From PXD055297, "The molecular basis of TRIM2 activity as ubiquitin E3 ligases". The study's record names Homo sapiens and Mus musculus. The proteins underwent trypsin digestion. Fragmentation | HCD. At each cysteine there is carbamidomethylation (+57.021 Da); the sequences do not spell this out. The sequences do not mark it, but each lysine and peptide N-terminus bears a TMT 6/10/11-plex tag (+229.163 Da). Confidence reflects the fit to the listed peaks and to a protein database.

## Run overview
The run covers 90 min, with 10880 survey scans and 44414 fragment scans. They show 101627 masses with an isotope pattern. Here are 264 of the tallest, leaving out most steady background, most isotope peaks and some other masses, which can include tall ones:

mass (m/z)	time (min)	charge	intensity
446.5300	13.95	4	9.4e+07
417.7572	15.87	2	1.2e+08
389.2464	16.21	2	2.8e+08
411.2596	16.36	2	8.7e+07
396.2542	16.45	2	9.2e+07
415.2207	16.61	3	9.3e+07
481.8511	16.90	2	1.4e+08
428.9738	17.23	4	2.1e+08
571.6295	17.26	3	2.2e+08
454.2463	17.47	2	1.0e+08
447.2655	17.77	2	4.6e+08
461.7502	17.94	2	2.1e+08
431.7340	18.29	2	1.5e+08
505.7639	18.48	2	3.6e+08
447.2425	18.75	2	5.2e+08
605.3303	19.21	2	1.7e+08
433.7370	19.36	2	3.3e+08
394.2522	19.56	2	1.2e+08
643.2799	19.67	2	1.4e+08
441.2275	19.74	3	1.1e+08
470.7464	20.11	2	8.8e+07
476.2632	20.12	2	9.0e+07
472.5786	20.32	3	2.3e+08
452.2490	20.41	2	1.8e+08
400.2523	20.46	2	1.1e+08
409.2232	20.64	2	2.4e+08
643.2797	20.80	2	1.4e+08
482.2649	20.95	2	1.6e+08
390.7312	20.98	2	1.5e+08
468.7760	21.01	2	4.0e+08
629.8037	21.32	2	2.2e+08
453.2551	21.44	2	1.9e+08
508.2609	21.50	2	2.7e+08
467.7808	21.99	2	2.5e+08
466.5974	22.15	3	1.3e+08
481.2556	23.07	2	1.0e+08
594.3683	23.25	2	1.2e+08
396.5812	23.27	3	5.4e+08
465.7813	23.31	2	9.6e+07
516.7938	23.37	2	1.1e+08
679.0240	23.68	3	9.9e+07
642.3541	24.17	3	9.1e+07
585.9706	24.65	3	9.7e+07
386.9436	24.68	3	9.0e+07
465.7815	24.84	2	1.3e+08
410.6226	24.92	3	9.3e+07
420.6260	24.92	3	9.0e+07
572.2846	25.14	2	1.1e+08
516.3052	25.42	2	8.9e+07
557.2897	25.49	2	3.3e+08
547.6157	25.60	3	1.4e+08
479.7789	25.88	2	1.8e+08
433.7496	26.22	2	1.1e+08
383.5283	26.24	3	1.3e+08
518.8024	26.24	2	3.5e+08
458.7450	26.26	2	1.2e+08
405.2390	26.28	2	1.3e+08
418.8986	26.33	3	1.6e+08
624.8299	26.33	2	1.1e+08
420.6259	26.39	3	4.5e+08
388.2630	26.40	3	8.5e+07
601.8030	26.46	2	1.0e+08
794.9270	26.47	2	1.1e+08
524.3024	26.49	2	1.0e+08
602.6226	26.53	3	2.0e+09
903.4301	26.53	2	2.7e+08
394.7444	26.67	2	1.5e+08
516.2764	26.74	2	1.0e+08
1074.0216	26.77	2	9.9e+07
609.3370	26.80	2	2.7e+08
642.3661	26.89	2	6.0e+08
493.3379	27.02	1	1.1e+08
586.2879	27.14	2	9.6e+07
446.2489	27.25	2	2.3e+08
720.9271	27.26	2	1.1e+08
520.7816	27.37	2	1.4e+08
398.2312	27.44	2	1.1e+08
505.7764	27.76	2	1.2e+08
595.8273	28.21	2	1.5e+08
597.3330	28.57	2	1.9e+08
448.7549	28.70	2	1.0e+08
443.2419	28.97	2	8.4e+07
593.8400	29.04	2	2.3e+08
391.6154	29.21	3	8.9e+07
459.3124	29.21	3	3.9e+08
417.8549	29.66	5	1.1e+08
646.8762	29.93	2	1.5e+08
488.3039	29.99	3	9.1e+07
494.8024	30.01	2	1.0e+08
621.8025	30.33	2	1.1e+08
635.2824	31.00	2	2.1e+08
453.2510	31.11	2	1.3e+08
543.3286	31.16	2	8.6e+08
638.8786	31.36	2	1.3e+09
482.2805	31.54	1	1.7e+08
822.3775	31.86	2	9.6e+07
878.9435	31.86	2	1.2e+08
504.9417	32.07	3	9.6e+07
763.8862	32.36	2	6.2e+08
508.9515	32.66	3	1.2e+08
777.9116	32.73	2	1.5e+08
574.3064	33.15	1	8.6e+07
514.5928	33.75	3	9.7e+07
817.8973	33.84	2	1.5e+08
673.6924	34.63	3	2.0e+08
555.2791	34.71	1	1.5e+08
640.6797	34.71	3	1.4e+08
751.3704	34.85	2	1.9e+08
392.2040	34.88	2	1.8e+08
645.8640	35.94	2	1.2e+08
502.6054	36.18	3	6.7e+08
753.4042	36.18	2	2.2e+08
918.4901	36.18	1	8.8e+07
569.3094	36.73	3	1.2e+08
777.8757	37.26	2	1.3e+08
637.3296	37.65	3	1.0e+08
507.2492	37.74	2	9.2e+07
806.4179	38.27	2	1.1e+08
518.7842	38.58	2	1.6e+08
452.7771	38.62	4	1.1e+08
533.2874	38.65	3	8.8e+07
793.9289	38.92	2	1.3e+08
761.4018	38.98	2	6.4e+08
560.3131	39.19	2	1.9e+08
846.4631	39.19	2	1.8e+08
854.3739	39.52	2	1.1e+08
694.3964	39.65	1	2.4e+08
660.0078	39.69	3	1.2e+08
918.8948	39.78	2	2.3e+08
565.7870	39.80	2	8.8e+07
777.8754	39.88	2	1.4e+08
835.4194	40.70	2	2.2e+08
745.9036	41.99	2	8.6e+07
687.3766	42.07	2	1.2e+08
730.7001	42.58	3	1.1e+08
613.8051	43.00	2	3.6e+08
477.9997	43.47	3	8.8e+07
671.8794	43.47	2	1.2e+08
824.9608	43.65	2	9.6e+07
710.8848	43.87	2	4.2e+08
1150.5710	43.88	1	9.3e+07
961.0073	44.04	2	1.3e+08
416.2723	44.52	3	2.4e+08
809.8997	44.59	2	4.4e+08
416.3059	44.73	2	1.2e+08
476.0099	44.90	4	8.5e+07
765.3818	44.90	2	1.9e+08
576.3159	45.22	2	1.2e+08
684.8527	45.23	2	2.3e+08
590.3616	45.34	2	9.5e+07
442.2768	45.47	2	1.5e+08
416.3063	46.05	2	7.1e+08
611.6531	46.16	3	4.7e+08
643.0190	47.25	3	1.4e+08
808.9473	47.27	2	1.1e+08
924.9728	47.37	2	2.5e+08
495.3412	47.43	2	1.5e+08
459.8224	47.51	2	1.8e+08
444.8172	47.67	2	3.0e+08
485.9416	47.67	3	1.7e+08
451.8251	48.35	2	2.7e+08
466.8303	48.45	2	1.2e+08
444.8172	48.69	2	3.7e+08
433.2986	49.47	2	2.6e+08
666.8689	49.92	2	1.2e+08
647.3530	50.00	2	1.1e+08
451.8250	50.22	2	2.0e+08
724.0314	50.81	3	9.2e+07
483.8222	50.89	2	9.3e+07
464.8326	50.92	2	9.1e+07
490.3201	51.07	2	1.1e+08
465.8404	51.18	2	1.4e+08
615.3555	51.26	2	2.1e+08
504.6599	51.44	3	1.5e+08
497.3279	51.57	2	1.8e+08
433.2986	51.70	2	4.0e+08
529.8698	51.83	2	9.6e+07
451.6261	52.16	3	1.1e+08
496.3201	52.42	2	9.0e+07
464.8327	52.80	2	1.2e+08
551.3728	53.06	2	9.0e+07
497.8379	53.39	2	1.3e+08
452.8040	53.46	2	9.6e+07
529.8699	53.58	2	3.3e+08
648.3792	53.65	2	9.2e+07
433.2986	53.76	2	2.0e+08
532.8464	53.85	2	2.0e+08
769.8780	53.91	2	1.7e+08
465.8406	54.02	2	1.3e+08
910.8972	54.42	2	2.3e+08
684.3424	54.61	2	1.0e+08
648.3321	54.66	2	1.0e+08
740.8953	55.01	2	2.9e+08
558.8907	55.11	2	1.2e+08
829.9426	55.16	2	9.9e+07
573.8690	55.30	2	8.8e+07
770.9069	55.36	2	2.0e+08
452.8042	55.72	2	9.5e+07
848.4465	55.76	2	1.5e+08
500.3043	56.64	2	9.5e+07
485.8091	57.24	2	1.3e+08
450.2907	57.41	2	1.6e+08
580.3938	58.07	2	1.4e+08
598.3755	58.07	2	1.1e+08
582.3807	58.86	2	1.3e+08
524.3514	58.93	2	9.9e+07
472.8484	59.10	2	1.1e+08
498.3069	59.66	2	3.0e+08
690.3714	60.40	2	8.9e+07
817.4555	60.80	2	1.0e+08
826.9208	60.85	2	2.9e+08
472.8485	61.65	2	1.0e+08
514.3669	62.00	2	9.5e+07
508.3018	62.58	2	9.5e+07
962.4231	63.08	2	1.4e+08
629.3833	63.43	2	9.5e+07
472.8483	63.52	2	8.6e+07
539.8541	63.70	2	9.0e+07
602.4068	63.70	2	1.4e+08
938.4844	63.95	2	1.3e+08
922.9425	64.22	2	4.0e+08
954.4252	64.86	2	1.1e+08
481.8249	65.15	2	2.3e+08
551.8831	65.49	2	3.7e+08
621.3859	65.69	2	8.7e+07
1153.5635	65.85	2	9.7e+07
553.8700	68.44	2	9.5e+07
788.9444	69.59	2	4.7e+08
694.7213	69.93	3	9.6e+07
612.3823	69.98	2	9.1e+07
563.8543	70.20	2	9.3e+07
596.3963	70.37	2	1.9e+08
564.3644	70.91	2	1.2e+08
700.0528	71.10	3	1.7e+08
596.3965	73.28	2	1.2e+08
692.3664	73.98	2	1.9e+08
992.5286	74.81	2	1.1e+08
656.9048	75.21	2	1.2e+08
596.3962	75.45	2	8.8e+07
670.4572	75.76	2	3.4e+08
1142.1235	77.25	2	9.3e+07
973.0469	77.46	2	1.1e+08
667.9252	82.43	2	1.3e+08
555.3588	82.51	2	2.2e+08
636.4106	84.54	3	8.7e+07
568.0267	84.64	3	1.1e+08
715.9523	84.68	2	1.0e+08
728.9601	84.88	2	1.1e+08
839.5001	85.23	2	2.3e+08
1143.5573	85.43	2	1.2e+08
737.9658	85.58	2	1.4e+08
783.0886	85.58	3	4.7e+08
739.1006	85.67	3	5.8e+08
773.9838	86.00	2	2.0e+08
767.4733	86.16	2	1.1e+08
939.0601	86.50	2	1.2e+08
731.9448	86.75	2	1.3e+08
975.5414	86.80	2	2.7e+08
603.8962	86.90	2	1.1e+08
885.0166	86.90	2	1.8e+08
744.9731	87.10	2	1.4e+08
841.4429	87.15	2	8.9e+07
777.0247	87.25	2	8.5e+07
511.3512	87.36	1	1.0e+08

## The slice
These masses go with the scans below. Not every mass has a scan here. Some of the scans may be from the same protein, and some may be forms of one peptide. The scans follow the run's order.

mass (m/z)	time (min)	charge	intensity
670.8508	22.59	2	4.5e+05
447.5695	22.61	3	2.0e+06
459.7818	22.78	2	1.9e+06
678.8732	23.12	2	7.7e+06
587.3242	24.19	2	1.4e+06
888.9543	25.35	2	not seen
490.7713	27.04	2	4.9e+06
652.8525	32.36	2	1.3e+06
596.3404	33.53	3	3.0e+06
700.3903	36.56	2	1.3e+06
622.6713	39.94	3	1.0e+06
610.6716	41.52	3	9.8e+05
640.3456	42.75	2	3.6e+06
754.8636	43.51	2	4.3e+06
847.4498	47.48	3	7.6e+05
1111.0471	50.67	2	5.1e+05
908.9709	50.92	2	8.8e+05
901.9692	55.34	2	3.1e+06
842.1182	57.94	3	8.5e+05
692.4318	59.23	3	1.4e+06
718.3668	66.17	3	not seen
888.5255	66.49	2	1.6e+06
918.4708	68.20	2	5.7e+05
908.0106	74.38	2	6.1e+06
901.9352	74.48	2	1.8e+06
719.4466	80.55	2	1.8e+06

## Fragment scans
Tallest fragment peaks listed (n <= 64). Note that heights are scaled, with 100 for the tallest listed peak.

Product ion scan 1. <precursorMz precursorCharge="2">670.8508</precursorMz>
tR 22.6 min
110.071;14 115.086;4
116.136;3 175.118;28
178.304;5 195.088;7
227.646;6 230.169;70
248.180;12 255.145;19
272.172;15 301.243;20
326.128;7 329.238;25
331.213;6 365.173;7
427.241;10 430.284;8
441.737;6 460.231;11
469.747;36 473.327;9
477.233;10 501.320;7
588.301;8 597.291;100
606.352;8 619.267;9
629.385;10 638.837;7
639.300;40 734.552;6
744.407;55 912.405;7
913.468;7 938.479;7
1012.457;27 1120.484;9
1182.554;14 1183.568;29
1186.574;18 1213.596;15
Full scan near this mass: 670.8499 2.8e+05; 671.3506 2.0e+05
ID: VTAQDHGMPR - confident, 99%
From: Cadherin EGF LAG seven-pass G-type receptor 2 (Celsr2, Q9R0M0)
Identified fragments:
imm(H)	110.071
y1+	175.118
internal HG	195.088
intact tag	230.169
y2-NH3+	255.145
y2+	272.172
a1+	301.243
internal HGM	326.128
b1+	329.238
b2+	430.284
y4+	460.231
b7++	469.747
a3+	473.327
b3+	501.320
y5+	597.291
b4+	629.385
b5+	744.407
b7+	938.479
y9+	1012.457

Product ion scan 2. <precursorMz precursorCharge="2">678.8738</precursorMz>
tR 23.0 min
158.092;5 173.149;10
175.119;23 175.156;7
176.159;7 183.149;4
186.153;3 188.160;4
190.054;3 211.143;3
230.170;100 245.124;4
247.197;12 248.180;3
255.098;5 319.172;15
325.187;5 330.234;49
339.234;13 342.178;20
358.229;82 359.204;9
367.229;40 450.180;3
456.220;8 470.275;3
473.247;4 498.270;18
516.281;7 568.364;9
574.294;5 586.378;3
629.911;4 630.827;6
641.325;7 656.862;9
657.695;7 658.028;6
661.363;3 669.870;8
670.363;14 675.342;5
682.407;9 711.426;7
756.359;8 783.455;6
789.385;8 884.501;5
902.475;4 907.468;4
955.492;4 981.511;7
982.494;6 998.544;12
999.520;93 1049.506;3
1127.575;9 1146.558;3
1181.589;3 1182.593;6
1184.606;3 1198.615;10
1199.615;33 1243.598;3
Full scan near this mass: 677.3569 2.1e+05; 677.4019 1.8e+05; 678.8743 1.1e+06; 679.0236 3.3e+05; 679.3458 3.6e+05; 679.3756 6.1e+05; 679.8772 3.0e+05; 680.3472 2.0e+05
ID: QPLNTTNPSR - confident, 99%
From: Microtubule-associated protein 1S (Map1s, Q8C052)
Identified fragments:
y1-NH3+	158.092
y1+	175.119
internal PL-CO	183.149
internal PL	211.143
intact tag	230.170
y2-NH3+	245.124
internal PLN	325.187
a1+	330.234
y3-NH3+	342.178
b1+	358.229
y3+	359.204
y4-NH3+	456.220
y4+	473.247
b3+	568.364
y5+	574.294
internal PLNTTN	641.325
parent-H2O++	669.870
parent-NH3++	670.363
y6+	675.342
b4+	682.407
b5+	783.455
y7+	789.385
b6+	884.501
y8+	902.475
b7-NH3+	981.511
y9-NH3+	982.494
b7+	998.544
y9+	999.520

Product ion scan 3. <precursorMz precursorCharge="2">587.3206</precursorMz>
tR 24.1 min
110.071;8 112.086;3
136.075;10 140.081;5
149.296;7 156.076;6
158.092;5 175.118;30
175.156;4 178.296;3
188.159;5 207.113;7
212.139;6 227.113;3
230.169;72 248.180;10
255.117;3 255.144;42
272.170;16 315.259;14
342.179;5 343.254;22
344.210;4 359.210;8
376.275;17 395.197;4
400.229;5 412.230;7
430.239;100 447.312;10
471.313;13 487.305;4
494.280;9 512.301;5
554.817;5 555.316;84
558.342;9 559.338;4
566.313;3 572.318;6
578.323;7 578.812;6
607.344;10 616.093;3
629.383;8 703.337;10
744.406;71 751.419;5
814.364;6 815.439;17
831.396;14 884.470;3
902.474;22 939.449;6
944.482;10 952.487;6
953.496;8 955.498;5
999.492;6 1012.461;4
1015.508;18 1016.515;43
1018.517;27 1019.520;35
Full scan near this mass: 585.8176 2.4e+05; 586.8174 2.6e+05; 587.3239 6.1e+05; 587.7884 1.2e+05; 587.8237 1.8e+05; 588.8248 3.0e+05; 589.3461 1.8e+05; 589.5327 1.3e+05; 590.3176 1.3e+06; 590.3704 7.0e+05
ID: LQSADASPR - probable, 90%
From: Neuroendocrine secretory protein 55 (Gnas, Q9Z0F1)
Identified fragments:
imm(R-NH3)	112.086
y1-NH3+	158.092
y1+	175.118
y4-NH3++	207.113
intact tag	230.169
y2-NH3+	255.144
y2+	272.170
a1+	315.259
y3-NH3+	342.179
b1+	343.254
y3+	359.210
y4-H2O+	412.230
y4+	430.239
b2+	471.313
b3+	558.342
parent-H2O++	578.323
parent-NH3++	578.812
b4+	629.383
y7+	703.337
b5+	744.406
y8-NH3+	814.364
b6+	815.439
y8+	831.396
b7-H2O+	884.470
b7+	902.474

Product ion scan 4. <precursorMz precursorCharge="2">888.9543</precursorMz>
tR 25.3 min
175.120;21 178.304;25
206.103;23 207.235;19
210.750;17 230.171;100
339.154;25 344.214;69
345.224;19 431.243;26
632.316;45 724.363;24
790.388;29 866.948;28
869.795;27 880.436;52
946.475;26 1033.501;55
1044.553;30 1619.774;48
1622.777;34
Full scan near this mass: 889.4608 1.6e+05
ID: NSSNTGVGSPSNTIGR - confident, 99%
From: CLIP-associating protein 1 (Clasp1, Q80TV8)
Identified fragments:
y1+	175.120
intact tag	230.171
b1+	344.214
y3+	345.224
b2+	431.243
b4+	632.316
b6+	790.388
parent-NH3++	880.436
b8+	946.475
b9+	1033.501
y11+	1044.553

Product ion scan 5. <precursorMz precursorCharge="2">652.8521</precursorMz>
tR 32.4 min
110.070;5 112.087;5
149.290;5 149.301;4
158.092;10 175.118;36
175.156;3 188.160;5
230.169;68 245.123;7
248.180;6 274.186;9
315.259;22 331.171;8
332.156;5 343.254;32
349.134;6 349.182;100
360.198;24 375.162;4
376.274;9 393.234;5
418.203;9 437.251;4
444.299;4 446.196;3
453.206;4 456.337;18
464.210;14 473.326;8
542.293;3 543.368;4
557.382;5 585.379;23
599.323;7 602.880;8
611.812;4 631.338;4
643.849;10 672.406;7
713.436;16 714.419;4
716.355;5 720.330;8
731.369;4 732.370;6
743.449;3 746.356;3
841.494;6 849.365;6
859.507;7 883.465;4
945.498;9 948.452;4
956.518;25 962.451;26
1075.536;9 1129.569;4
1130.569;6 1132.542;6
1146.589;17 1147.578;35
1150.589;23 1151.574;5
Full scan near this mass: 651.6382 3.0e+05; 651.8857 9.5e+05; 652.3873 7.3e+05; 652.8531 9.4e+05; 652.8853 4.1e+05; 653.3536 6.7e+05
ID: LTVEASDQGR - confident, 98%
From: Cadherin EGF LAG seven-pass G-type receptor 2 (Celsr2, Q9R0M0)
Identified fragments:
imm(R-NH3)	112.087
y1-NH3+	158.092
y1+	175.118
intact tag	230.169
a1+	315.259
b1+	343.254
y3+	360.198
b2+	444.299
b3+	543.368
parent-H2O++	643.849
b4+	672.406
b5+	743.449
b7+	945.498
y9+	962.451
b9+	1130.569

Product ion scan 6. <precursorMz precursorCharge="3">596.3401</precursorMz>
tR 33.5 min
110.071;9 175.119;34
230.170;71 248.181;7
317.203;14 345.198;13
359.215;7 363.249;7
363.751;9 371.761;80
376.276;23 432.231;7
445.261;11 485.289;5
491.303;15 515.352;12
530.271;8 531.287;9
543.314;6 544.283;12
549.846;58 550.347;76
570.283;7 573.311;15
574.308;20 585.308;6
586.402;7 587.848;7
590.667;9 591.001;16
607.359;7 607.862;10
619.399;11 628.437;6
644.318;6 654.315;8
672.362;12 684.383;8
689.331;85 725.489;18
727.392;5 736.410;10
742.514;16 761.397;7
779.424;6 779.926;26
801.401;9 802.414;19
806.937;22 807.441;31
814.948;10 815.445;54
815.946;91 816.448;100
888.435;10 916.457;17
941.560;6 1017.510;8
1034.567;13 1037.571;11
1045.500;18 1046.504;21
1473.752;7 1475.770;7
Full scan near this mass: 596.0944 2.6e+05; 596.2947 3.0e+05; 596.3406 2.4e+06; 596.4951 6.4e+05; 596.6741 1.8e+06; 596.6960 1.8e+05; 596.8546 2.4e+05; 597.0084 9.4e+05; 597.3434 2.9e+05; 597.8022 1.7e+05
ID: SQEDLNEPIKR - confident, 99%
From: CLIP-associating protein 1 (Clasp1, Q80TV8)
Identified fragments:
y1+	175.119
intact tag	230.170
b1+	317.203
y4-NH3++	363.249
y4++	371.761
b2+	445.261
y2-NH3+	515.352
y7++	549.846
y7++ isotope	550.347
b3+	574.308
parent-NH3+++	590.667
parent-NH3+++ isotope	591.001
y8++	607.359
y8++ isotope	607.862
y3-NH3+	628.437
b4+	689.331
y4-NH3+	725.489
y10-NH3++	727.392
y4+	742.514
b5+	802.414
b6+	916.457
a7+	1017.510
b7+	1045.500
b7+ isotope	1046.504

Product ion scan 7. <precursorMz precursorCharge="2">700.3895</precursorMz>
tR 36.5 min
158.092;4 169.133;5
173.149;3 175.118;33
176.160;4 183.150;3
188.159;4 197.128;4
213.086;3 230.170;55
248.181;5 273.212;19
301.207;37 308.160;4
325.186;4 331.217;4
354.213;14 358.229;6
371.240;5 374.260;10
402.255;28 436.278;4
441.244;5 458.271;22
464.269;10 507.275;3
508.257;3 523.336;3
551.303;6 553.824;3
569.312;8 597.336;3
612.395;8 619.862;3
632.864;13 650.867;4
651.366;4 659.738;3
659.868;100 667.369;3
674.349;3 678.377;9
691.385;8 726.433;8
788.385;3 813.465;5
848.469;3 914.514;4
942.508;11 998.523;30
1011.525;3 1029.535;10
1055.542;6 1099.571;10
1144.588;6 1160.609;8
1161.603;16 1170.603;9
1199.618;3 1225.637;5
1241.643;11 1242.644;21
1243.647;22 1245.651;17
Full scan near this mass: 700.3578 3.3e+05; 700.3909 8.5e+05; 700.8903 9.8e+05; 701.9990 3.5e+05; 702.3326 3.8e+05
ID: ATPLNSESPVR - confident, 99%
From: C2 domain-containing protein 2 (C2cd2, E9Q3C1)
Identified fragments:
y1-NH3+	158.092
internal PV-CO	169.133
y1+	175.118
internal PV	197.128
intact tag	230.170
a1+	273.212
b1+	301.207
internal PLN	325.186
y3-NH3+	354.213
y3+	371.240
a2+	374.260
b2+	402.255
y4-NH3+	441.244
y4+	458.271
b4+	612.395
y6+	674.349
parent-H2O++	691.385
b5+	726.433
y7+	788.385
b6+	813.465
a7+	914.514
b7+	942.508
y9+	998.523
b8-H2O+	1011.525
b8+	1029.535
y10+	1099.571

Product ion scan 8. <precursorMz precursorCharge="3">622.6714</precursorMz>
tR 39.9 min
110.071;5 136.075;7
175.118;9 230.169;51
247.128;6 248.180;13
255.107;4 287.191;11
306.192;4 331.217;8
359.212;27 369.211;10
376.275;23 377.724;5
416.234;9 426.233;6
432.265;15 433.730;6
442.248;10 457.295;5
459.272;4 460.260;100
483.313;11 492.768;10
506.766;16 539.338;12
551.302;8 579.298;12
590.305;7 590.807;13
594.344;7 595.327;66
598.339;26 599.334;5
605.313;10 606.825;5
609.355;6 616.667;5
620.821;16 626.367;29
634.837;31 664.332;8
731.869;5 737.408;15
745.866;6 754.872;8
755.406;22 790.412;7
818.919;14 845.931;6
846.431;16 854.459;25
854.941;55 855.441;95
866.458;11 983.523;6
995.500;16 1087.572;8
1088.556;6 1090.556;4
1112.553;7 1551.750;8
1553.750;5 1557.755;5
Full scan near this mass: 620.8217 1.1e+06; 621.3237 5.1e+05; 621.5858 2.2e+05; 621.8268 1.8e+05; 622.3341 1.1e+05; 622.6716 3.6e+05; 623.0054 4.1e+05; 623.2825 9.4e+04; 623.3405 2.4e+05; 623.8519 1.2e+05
ID: GPVDREEVESYK - confident, 99%
From: Cadherin EGF LAG seven-pass G-type receptor 2 (Celsr2, Q9R0M0)
Identified fragments:
imm(Y)	136.075
intact tag	230.169
b1+	287.191
b5-NH3++	369.211
y1+	376.275
b5++	377.724
b6-NH3++	433.730
b6++	442.248
b3+	483.313
b7++	506.766
y2+	539.338
b4+	598.339
parent-H2O+++	616.667
b9++	620.821
y3+	626.367
y8++	634.837
b10++	664.332
b5-NH3+	737.408
b11++	745.866
y4+	755.406
y11++	790.412
b6-NH3+	866.458
y6+	983.523
b7-NH3+	995.500

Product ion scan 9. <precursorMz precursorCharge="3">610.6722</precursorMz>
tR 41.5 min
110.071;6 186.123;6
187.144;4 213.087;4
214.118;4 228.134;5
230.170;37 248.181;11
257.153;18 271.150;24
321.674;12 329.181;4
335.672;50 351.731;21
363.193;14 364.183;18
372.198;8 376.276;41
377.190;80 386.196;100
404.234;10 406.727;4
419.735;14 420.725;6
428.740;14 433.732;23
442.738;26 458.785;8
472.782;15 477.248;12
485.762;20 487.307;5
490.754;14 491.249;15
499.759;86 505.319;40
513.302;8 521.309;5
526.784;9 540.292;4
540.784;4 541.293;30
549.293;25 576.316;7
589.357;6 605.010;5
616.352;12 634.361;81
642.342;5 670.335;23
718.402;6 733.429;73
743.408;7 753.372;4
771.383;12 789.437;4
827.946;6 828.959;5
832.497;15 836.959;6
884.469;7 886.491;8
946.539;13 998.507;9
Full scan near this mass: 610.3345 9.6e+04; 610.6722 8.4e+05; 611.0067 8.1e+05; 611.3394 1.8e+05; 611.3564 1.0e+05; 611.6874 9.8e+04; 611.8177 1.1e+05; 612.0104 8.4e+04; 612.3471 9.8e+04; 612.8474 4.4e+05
ID: SSHETLNVVEEK - confident, 99%
From: Band 4.1-like protein 2 (Epb41l2, O70318)
Identified fragments:
imm(H)	110.071
internal NV-CO	186.123
internal NV	214.118
internal LN	228.134
intact tag	230.170
b3++	271.150
internal TLN	329.181
b4++	335.672
y1+	376.276
b5-H2O++	377.190
b5++	386.196
b2+	404.234
b6-H2O++	433.732
b6++	442.738
y2-H2O+	487.307
b7-H2O++	490.754
b7-NH3++	491.249
b7++	499.759
y2+	505.319
a3+	513.302
y7-H2O++	521.309
b8-H2O++	540.292
b8-NH3++	540.784
b3+	541.293
b8++	549.293
y3-H2O+	616.352
y3+	634.361
a4+	642.342
b4+	670.335
y4+	733.429
b5-H2O+	753.372
b5+	771.383
y5+	832.497
b6+	884.469
y6+	946.539
b7+	998.507

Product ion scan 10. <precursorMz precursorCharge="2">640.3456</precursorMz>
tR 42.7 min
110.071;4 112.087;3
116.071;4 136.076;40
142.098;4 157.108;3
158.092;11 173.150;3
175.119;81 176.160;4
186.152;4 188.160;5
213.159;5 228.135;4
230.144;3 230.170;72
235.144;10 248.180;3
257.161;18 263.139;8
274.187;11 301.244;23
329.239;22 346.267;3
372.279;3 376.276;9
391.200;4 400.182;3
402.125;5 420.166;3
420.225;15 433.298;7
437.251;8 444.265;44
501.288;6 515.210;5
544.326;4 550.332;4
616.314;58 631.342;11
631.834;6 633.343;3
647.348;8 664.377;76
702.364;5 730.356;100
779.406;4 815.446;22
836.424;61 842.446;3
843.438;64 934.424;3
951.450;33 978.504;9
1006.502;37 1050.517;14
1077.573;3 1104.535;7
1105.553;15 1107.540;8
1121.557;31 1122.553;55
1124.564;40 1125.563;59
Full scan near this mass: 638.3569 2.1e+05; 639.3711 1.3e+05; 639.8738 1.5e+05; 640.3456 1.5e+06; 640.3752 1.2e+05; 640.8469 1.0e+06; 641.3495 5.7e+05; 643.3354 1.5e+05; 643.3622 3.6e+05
ID: VDGDNIYVR - confident, 99%
From: Band 4.1-like protein 2 (Epb41l2, O70318)
Identified fragments:
imm(R-NH3)	112.087
imm(Y)	136.076
y1-H2O+	157.108
y1-NH3+	158.092
y1+	175.119
internal NI	228.135
intact tag	230.170
internal YV-CO	235.144
y2-NH3+	257.161
internal YV	263.139
y2+	274.187
a1+	301.244
b1+	329.239
internal NIY	391.200
internal GDNI	400.182
internal DGDN	402.125
y3-NH3+	420.225
y3+	437.251
b2+	444.265
b3+	501.288
y4+	550.332
b4+	616.314
parent-H2O++	631.342
parent-NH3++	631.834
y5-NH3+	647.348
y5+	664.377
a5+	702.364
b5+	730.356
y6+	779.406
a6+	815.446
y7+	836.424
b6+	843.438
y8-NH3+	934.424
y8+	951.450
a7+	978.504
b7+	1006.502

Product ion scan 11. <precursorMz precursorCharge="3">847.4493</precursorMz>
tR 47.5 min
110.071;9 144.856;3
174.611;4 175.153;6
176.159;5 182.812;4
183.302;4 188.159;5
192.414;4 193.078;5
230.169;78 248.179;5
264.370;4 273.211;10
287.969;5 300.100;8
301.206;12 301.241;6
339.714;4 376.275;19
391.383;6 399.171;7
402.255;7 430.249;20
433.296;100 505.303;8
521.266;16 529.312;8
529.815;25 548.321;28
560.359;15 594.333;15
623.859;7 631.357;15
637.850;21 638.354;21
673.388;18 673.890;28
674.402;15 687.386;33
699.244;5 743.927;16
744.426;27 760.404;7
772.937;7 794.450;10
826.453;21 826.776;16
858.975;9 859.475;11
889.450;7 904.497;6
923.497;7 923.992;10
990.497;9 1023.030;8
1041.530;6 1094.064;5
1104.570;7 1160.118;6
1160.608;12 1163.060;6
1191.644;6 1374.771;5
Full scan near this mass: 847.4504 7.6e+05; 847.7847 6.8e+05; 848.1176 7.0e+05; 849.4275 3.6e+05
ID: AEVGKDESVITEEM(+15.99)N(+0.98)GK - probable, 90%
From: Band 4.1-like protein 2 (Epb41l2, O70318)
Identified fragments:
intact tag	230.169
a1+	273.211
b1+	301.206
y1+	376.275
a2+	402.255
b2+	430.249
y2+	433.296
b3+	529.312
b6++	529.815
y3+	548.321
b7++	594.333
y4-CH4SO+	631.357
b8++	637.850
b8++ isotope	638.354
b9++	687.386
b10++	743.927
b10++ isotope	744.426
y5-CH4SO+	760.404
b11++	794.450
b12++	858.975
b12++ isotope	859.475
y6-CH4SO+	889.450
b13++	923.497
b13++ isotope	923.992
y7-CH4SO+	990.497

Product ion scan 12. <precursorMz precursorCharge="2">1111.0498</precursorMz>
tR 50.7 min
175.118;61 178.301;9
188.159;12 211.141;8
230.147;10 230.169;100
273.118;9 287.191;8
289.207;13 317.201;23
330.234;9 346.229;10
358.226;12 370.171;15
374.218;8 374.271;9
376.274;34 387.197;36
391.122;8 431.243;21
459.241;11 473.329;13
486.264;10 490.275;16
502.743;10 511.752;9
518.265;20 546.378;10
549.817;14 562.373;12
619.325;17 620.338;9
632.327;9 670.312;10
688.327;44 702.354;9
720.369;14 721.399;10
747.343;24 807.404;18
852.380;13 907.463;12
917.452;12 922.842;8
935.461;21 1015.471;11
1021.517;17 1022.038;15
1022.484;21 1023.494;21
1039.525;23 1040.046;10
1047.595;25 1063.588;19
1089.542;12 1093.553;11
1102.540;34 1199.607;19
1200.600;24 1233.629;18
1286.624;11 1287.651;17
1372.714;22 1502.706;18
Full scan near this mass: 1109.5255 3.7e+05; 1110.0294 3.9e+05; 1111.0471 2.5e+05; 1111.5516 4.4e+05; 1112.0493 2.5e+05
ID: SGGSTTSQSPLLETCVPDR - confident, 99%
From: Prothrombin (F2, P00735, Bos taurus), a common contaminant
Identified fragments:
y1+	175.118
intact tag	230.169
y2-NH3+	273.118
a1+	289.207
b1+	317.201
a2+	346.229
y3-NH3+	370.171
b2+	374.218
y3+	387.197
b3+	431.243
y4+	486.264
b4+	518.265
b5+	619.325
b6-H2O+	702.354
b6+	720.369
y6+	747.343
b7+	807.404
a8+	907.463
b8-H2O+	917.452
b8+	935.461
b9+	1022.484
b9+ isotope	1023.494
y9+	1102.540
y10+	1199.607
y10+ isotope	1200.600
y11+	1286.624

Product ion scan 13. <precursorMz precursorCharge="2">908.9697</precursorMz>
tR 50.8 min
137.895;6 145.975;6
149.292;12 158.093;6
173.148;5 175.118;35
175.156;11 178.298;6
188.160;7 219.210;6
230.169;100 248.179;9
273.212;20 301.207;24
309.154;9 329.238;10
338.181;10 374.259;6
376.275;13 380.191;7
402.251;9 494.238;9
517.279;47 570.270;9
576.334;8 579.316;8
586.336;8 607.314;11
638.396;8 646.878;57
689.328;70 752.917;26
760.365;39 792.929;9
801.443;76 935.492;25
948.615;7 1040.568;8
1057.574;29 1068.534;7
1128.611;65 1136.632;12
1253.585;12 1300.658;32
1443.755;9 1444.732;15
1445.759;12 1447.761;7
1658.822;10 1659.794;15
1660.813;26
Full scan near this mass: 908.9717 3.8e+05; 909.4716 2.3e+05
ID: ATDGDAPPNANILYR - confident, 99%
From: Cadherin EGF LAG seven-pass G-type receptor 2 (Celsr2, Q9R0M0)
Identified fragments:
y1-NH3+	158.093
y1+	175.118
intact tag	230.169
a1+	273.212
b1+	301.207
internal PPN	309.154
y2+	338.181
a2+	374.259
internal APPN	380.191
b2+	402.251
internal PPNAN	494.238
b3+	517.279
internal PPNANI	607.314
b5+	689.328
b6+	760.365
y9+	1057.574
y10+	1128.611
b11+	1253.585
y12+	1300.658

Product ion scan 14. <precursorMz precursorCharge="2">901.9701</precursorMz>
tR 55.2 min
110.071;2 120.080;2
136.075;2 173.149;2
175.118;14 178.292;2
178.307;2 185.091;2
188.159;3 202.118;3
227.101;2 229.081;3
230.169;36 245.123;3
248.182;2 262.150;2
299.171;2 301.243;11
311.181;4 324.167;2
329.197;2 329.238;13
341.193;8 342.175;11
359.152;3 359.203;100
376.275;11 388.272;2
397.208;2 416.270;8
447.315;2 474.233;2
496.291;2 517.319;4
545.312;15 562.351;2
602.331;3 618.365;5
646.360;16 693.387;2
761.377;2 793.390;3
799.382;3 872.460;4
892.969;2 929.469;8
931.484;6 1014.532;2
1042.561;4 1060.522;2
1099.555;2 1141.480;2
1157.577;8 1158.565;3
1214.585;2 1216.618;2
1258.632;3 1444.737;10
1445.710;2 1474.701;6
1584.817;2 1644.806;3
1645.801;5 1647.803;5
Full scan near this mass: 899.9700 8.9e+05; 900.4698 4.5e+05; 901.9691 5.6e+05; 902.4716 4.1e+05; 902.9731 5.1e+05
ID: VSETPEGISSLDPSR - confident, 99%
From: Cadherin EGF LAG seven-pass G-type receptor 2 (Celsr2, Q9R0M0)
Identified fragments:
y1+	175.118
internal PS	185.091
internal PE	227.101
intact tag	230.169
y2-NH3+	245.123
y2+	262.150
a1+	301.243
b1+	329.238
y3-H2O+	341.193
y3-NH3+	342.175
y3+	359.203
a2+	388.272
internal PEGI	397.208
b2+	416.270
y4+	474.233
a3+	517.319
b3+	545.312
a4+	618.365
b4+	646.360
y7+	761.377
b6+	872.460
parent-H2O++	892.969
b7+	929.469
y9+	931.484
b8+	1042.561
y10+	1060.522
y11+	1157.577
b10+	1216.618
y12+	1258.632
b12+	1444.737
y14+	1474.701

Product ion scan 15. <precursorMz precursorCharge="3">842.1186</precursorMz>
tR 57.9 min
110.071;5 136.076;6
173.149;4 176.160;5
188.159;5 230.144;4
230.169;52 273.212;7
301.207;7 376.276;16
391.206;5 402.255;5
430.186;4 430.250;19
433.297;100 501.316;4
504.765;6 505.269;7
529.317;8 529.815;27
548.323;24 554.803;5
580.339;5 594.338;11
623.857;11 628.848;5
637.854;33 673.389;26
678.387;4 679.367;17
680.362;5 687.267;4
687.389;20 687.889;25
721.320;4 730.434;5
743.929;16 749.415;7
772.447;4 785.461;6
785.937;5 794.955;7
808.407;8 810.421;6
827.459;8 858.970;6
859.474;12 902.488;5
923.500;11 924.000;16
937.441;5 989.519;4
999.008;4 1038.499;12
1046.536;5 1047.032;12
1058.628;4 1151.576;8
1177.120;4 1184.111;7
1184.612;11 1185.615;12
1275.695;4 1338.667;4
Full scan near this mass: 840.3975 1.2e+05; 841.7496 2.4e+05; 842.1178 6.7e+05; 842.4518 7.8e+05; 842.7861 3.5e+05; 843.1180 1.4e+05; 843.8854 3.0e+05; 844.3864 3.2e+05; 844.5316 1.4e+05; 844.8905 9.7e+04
Relative to scan 11, this peptide measures about 15.99 Da lighter. The peaks in common include scan 11's b8++, b9++, b10++, b12++, b13++, y1+, y2+ and y3+.
ID: AEVGKDESVITEEMN(+0.98)GK - confident, 99%
From: Band 4.1-like protein 2 (Epb41l2, O70318)
Identified fragments:
intact tag	230.169
a1+	273.212
b1+	301.207
y1+	376.276
a2+	402.255
b2+	430.250
y2+	433.297
b3+	529.317
b6++	529.815
y3+	548.323
b7++	594.338
b8-H2O++	628.848
b8++	637.854
b9-H2O++	678.387
y4+	679.367
b9++	687.389
b9++ isotope	687.889
b10++	743.929
b11-NH3++	785.937
y5+	808.407
b12++	858.970
b12++ isotope	859.474
b13++	923.500
b13++ isotope	924.000
y6+	937.441
y14-H2O++	989.519
y7+	1038.499
b15++	1046.536
b15++ isotope	1047.032
b6+	1058.628
y8+	1151.576

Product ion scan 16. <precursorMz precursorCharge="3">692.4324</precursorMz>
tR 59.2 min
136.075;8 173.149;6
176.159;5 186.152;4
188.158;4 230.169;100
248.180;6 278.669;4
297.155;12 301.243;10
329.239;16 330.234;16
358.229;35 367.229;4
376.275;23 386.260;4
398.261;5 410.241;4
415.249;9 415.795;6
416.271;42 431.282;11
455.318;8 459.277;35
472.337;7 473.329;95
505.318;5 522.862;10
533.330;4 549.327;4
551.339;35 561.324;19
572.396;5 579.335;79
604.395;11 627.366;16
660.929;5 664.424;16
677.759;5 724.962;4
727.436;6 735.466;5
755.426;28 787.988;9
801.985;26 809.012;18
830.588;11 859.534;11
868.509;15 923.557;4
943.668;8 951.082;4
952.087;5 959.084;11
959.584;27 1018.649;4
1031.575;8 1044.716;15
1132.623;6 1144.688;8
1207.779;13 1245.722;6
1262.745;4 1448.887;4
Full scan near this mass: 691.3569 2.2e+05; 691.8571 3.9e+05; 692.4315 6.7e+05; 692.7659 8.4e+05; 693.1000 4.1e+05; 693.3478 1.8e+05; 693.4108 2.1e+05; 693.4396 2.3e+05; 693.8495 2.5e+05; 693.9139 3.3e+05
ID: QTPAQLYTLKPK - confident, 99%
From: Bifunctional purine biosynthesis protein ATIC (Atic, Q9CWJ9)
Identified fragments:
imm(Y)	136.075
intact tag	230.169
internal PAQ	297.155
a1+	330.234
b1+	358.229
y1+	376.275
internal PAQL	410.241
y3++	415.795
a2+	431.282
y2-H2O+	455.318
b2+	459.277
y4++	472.337
y2+	473.329
y5++	522.862
internal TLK	572.396
y6++	604.395
b4+	627.366
y7++	660.929
y8++	724.962
b5+	755.426
b10++	801.985
y10++	809.012
y3+	830.588
y11++	859.534
b6+	868.509
y4+	943.668
b7+	1031.575
y5+	1044.716
b8+	1132.623
y6+	1207.779

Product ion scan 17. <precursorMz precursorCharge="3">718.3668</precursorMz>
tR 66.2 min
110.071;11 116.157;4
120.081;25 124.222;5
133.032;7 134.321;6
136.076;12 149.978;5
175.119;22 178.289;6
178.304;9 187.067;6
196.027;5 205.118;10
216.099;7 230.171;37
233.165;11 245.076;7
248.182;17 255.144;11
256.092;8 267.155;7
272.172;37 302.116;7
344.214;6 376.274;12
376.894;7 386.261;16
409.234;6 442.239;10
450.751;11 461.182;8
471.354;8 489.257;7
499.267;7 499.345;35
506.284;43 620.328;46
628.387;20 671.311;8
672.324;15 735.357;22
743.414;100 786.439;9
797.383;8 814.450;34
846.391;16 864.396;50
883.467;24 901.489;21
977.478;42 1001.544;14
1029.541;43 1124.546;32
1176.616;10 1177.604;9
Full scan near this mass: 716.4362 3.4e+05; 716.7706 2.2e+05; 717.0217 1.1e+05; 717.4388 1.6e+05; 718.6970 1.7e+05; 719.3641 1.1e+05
ID: VGIEDASQFIEDNPHPR - confident, 99%
From: WD repeat-containing protein 35 (Wdr35, Q8BND3)
Identified fragments:
imm(H)	110.071
imm(F)	120.081
y1+	175.119
y3++	205.118
internal SQ	216.099
intact tag	230.171
internal ED	245.076
y2-NH3+	255.144
y2+	272.172
b2+	386.261
y3+	409.234
a3+	471.354
y4-NH3+	489.257
b3+	499.345
y4+	506.284
y5+	620.328
b4+	628.387
y6+	735.357
b5+	743.414
b6+	814.450
y7-H2O+	846.391
y7+	864.396
b7-H2O+	883.467
b7+	901.489
y8+	977.478
a8+	1001.544
b8+	1029.541
y9+	1124.546
b9+	1176.616

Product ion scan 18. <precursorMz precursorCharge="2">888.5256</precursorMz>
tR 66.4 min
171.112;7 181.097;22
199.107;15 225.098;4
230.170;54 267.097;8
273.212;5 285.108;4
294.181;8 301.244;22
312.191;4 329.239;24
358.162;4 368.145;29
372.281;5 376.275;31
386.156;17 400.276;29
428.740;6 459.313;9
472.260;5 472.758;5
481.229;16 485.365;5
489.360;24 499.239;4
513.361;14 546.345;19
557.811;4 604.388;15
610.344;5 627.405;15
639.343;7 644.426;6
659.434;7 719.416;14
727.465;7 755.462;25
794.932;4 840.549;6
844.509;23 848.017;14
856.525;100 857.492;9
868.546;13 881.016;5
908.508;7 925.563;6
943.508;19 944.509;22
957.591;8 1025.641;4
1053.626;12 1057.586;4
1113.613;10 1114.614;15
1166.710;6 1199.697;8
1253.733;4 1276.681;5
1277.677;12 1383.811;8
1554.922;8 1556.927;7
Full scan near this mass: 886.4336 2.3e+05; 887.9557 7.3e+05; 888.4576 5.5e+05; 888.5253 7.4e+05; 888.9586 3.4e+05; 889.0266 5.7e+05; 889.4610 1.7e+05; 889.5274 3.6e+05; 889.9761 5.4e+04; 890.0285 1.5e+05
ID: VALNQIGQISM(+15.99)K - confident, 99%
From: Ribosome-recycling factor, mitochondrial (Mrrf, Q9D6S7)
Identified fragments:
intact tag	230.170
a1+	301.244
b1+	329.239
a2+	372.281
y1+	376.275
b2+	400.276
y2-CH4SO+	459.313
a3+	485.365
b3+	513.361
y3-CH4SO+	546.345
y3+	610.344
b4+	627.405
y4-CH4SO+	659.434
a5+	727.465
b5+	755.462
a6+	840.549
y6-CH4SO+	844.509
parent-CH4SO++	856.525
b6+	868.546
y6+	908.508
b7+	925.563
y7-CH4SO+	957.591
b8+	1053.626
b9+	1166.710
y9-CH4SO+	1199.697
b10+	1253.733
y11-CH4SO+	1383.811

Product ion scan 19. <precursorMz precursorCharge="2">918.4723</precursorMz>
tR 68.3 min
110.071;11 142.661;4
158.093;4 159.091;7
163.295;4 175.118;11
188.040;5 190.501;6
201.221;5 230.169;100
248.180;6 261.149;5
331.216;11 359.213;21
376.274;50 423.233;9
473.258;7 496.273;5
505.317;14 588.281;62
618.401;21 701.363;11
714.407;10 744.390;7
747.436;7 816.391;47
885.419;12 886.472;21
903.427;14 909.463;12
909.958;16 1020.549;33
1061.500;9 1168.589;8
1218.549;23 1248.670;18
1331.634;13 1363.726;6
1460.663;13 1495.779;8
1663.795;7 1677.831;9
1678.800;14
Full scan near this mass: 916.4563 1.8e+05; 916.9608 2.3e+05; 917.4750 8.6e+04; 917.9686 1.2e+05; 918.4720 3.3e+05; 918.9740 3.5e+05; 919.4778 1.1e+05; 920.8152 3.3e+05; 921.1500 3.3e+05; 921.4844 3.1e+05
ID: ENDLDSWELEK - confident, 99%
From: C2 domain-containing protein 2 (C2cd2, E9Q3C1)
Identified fragments:
imm(W)	159.091
intact tag	230.169
a1+	331.216
b1+	359.213
y1+	376.274
b2+	473.258
y2+	505.317
b3+	588.281
y3+	618.401
b4+	701.363
y4+	747.436
b5+	816.391
b6-H2O+	885.419
b6+	903.427
parent-H2O++	909.463
parent-NH3++	909.958
y6+	1020.549
b8+	1218.549
y8+	1248.670
b9+	1331.634
b10+	1460.663

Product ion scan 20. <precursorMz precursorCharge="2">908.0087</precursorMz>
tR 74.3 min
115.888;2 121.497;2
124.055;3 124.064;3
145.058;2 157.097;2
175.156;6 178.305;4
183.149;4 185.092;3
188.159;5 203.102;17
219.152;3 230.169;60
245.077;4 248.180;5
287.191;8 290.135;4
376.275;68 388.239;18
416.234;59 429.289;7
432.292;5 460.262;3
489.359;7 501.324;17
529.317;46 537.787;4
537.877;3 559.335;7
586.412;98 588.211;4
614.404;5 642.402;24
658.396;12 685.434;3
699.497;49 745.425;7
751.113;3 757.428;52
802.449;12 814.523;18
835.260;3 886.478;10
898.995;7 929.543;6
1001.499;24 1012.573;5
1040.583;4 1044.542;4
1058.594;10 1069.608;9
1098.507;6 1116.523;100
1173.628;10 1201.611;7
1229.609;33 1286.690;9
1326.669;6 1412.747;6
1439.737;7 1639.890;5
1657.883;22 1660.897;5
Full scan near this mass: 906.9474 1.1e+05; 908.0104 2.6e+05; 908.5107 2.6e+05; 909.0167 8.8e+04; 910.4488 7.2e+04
ID: VDVVDEDVLPEK - possible, 50%
From: Zinc finger protein 185 (Znf185, Q62394), if the peptide is right
Identified fragments:
intact tag	230.169
y1+	376.275
a4+	614.404
b4+	642.402
b5+	757.428
y5+	814.523
b6+	886.478
y6+	929.543
b7+	1001.499
y7-H2O+	1040.583
y7+	1058.594
y8+	1173.628
b11+	1439.737

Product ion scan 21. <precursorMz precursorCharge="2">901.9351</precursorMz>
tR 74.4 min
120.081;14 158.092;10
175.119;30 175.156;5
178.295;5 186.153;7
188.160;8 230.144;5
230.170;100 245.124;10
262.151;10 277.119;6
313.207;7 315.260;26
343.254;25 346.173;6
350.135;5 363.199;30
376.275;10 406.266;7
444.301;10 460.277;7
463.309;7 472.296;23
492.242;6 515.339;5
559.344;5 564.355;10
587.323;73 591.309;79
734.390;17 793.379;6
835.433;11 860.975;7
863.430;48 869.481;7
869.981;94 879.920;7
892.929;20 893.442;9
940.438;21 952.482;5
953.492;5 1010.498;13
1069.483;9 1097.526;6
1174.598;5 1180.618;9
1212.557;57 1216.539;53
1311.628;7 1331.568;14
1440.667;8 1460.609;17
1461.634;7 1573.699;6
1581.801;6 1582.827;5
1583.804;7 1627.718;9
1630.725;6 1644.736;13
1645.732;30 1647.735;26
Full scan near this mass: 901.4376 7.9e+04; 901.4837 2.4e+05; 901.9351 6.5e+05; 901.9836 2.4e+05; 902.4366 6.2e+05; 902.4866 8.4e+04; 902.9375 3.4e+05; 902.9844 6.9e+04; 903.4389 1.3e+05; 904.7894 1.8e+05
ID: LEDFEFSDVETSR - confident, 99%
From: Nik-related protein kinase (Nrk, Q9R0G8)
Identified fragments:
imm(F)	120.081
y1-NH3+	158.092
y1+	175.119
intact tag	230.170
y2-NH3+	245.124
y2+	262.151
internal FE	277.119
a1+	315.260
b1+	343.254
y3-NH3+	346.173
internal FSD	350.135
y3+	363.199
a2+	444.301
b2+	472.296
y4+	492.242
b3+	587.323
y5+	591.309
b4+	734.390
y7+	793.379
a5+	835.433
b5+	863.430
parent-H2O++	892.929
y8+	940.438
b6+	1010.498
y9+	1069.483
b7+	1097.526
b8+	1212.557
y10+	1216.539
b9+	1311.628
y11+	1331.568
b10+	1440.667
y12+	1460.609

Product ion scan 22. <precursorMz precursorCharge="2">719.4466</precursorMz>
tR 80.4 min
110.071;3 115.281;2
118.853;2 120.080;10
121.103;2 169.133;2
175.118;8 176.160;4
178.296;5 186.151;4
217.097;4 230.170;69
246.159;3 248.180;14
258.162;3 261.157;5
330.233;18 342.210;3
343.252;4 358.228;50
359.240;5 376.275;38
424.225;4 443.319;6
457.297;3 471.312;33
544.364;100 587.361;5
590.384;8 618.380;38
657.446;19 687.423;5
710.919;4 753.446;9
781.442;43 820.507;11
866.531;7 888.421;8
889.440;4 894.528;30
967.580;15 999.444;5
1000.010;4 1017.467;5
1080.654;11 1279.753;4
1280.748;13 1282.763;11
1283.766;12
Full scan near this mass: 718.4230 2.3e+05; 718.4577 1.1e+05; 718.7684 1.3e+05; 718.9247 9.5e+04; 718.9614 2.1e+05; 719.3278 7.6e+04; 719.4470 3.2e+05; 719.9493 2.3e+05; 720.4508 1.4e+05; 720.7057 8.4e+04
ID: QLFYLPAK - confident, 99%
From: Mortality factor 4-like protein 1 (Morf4l1, P60762)
Identified fragments:
imm(F)	120.080
intact tag	230.170
internal LF	261.157
a1+	330.233
b1+	358.228
y1+	376.275
internal LFY	424.225
a2+	443.319
b2+	471.312
y3+	544.364
a3+	590.384
b3+	618.380
y4+	657.446
a4+	753.446
b4+	781.442
y5+	820.507
a5+	866.531
b5+	894.528
y6+	967.580
y7+	1080.654

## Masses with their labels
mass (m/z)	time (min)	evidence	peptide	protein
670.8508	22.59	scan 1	VTAQDHGMPR	Celsr2
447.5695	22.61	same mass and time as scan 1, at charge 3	VTAQDHGMPR	Celsr2
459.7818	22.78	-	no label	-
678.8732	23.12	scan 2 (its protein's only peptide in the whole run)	QPLNTTNPSR	Map1s (rests on one peptide)
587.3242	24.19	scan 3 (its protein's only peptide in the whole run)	LQSADASPR	Gnas (rests on one peptide)
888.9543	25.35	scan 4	NSSNTGVGSPSNTIGR	Clasp1
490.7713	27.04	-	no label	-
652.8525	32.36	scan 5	LTVEASDQGR	Celsr2
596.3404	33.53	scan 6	SQEDLNEPIKR	Clasp1
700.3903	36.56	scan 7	ATPLNSESPVR	C2cd2
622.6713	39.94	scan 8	GPVDREEVESYK	Celsr2
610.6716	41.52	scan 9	SSHETLNVVEEK	Epb41l2
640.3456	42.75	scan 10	VDGDNIYVR	Epb41l2
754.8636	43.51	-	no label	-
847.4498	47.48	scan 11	AEVGKDESVITEEM(+15.99)N(+0.98)GK	Epb41l2
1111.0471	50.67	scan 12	SGGSTTSQSPLLETCVPDR	F2 of Bos taurus, a contaminant
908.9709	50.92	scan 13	ATDGDAPPNANILYR	Celsr2
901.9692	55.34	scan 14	VSETPEGISSLDPSR	Celsr2
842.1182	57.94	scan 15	AEVGKDESVITEEMN(+0.98)GK	Epb41l2
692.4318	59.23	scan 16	QTPAQLYTLKPK	Atic
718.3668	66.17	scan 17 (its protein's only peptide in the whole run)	VGIEDASQFIEDNPHPR	Wdr35 (rests on one peptide)
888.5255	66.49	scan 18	VALNQIGQISM(+15.99)K	Mrrf
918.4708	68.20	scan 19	ENDLDSWELEK	C2cd2
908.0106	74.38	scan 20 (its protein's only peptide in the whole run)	VDVVDEDVLPEK (uncertain)	Znf185, if the peptide is right (rests on one peptide)
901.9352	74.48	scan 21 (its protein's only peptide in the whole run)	LEDFEFSDVETSR	Nrk (rests on one peptide)
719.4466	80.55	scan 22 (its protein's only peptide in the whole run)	QLFYLPAK	Morf4l1 (rests on one peptide)

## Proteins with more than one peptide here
- Scans 1, 5, 8, 13 and 14: 5 peptides of Cadherin EGF LAG seven-pass G-type receptor 2 (Celsr2, Q9R0M0). These scans cover residues 259-268, 313-327, 353-374 and 1767-1781 of its 2919 residues.
- Scans 4 and 6: 2 peptides of CLIP-associating protein 1 (Clasp1, Q80TV8). These scans cover residues 1080-1095 and 1193-1203 of its 1535 residues.
- Scans 7 and 19: 2 peptides of C2 domain-containing protein 2 (C2cd2, E9Q3C1). These scans cover residues 429-439 and 576-586 of its 696 residues.
- Scans 9, 10, 11 and 15: 3 peptides of Band 4.1-like protein 2 (Epb41l2, O70318). These scans cover residues 600-608, 665-676 and 679-695 of its 988 residues.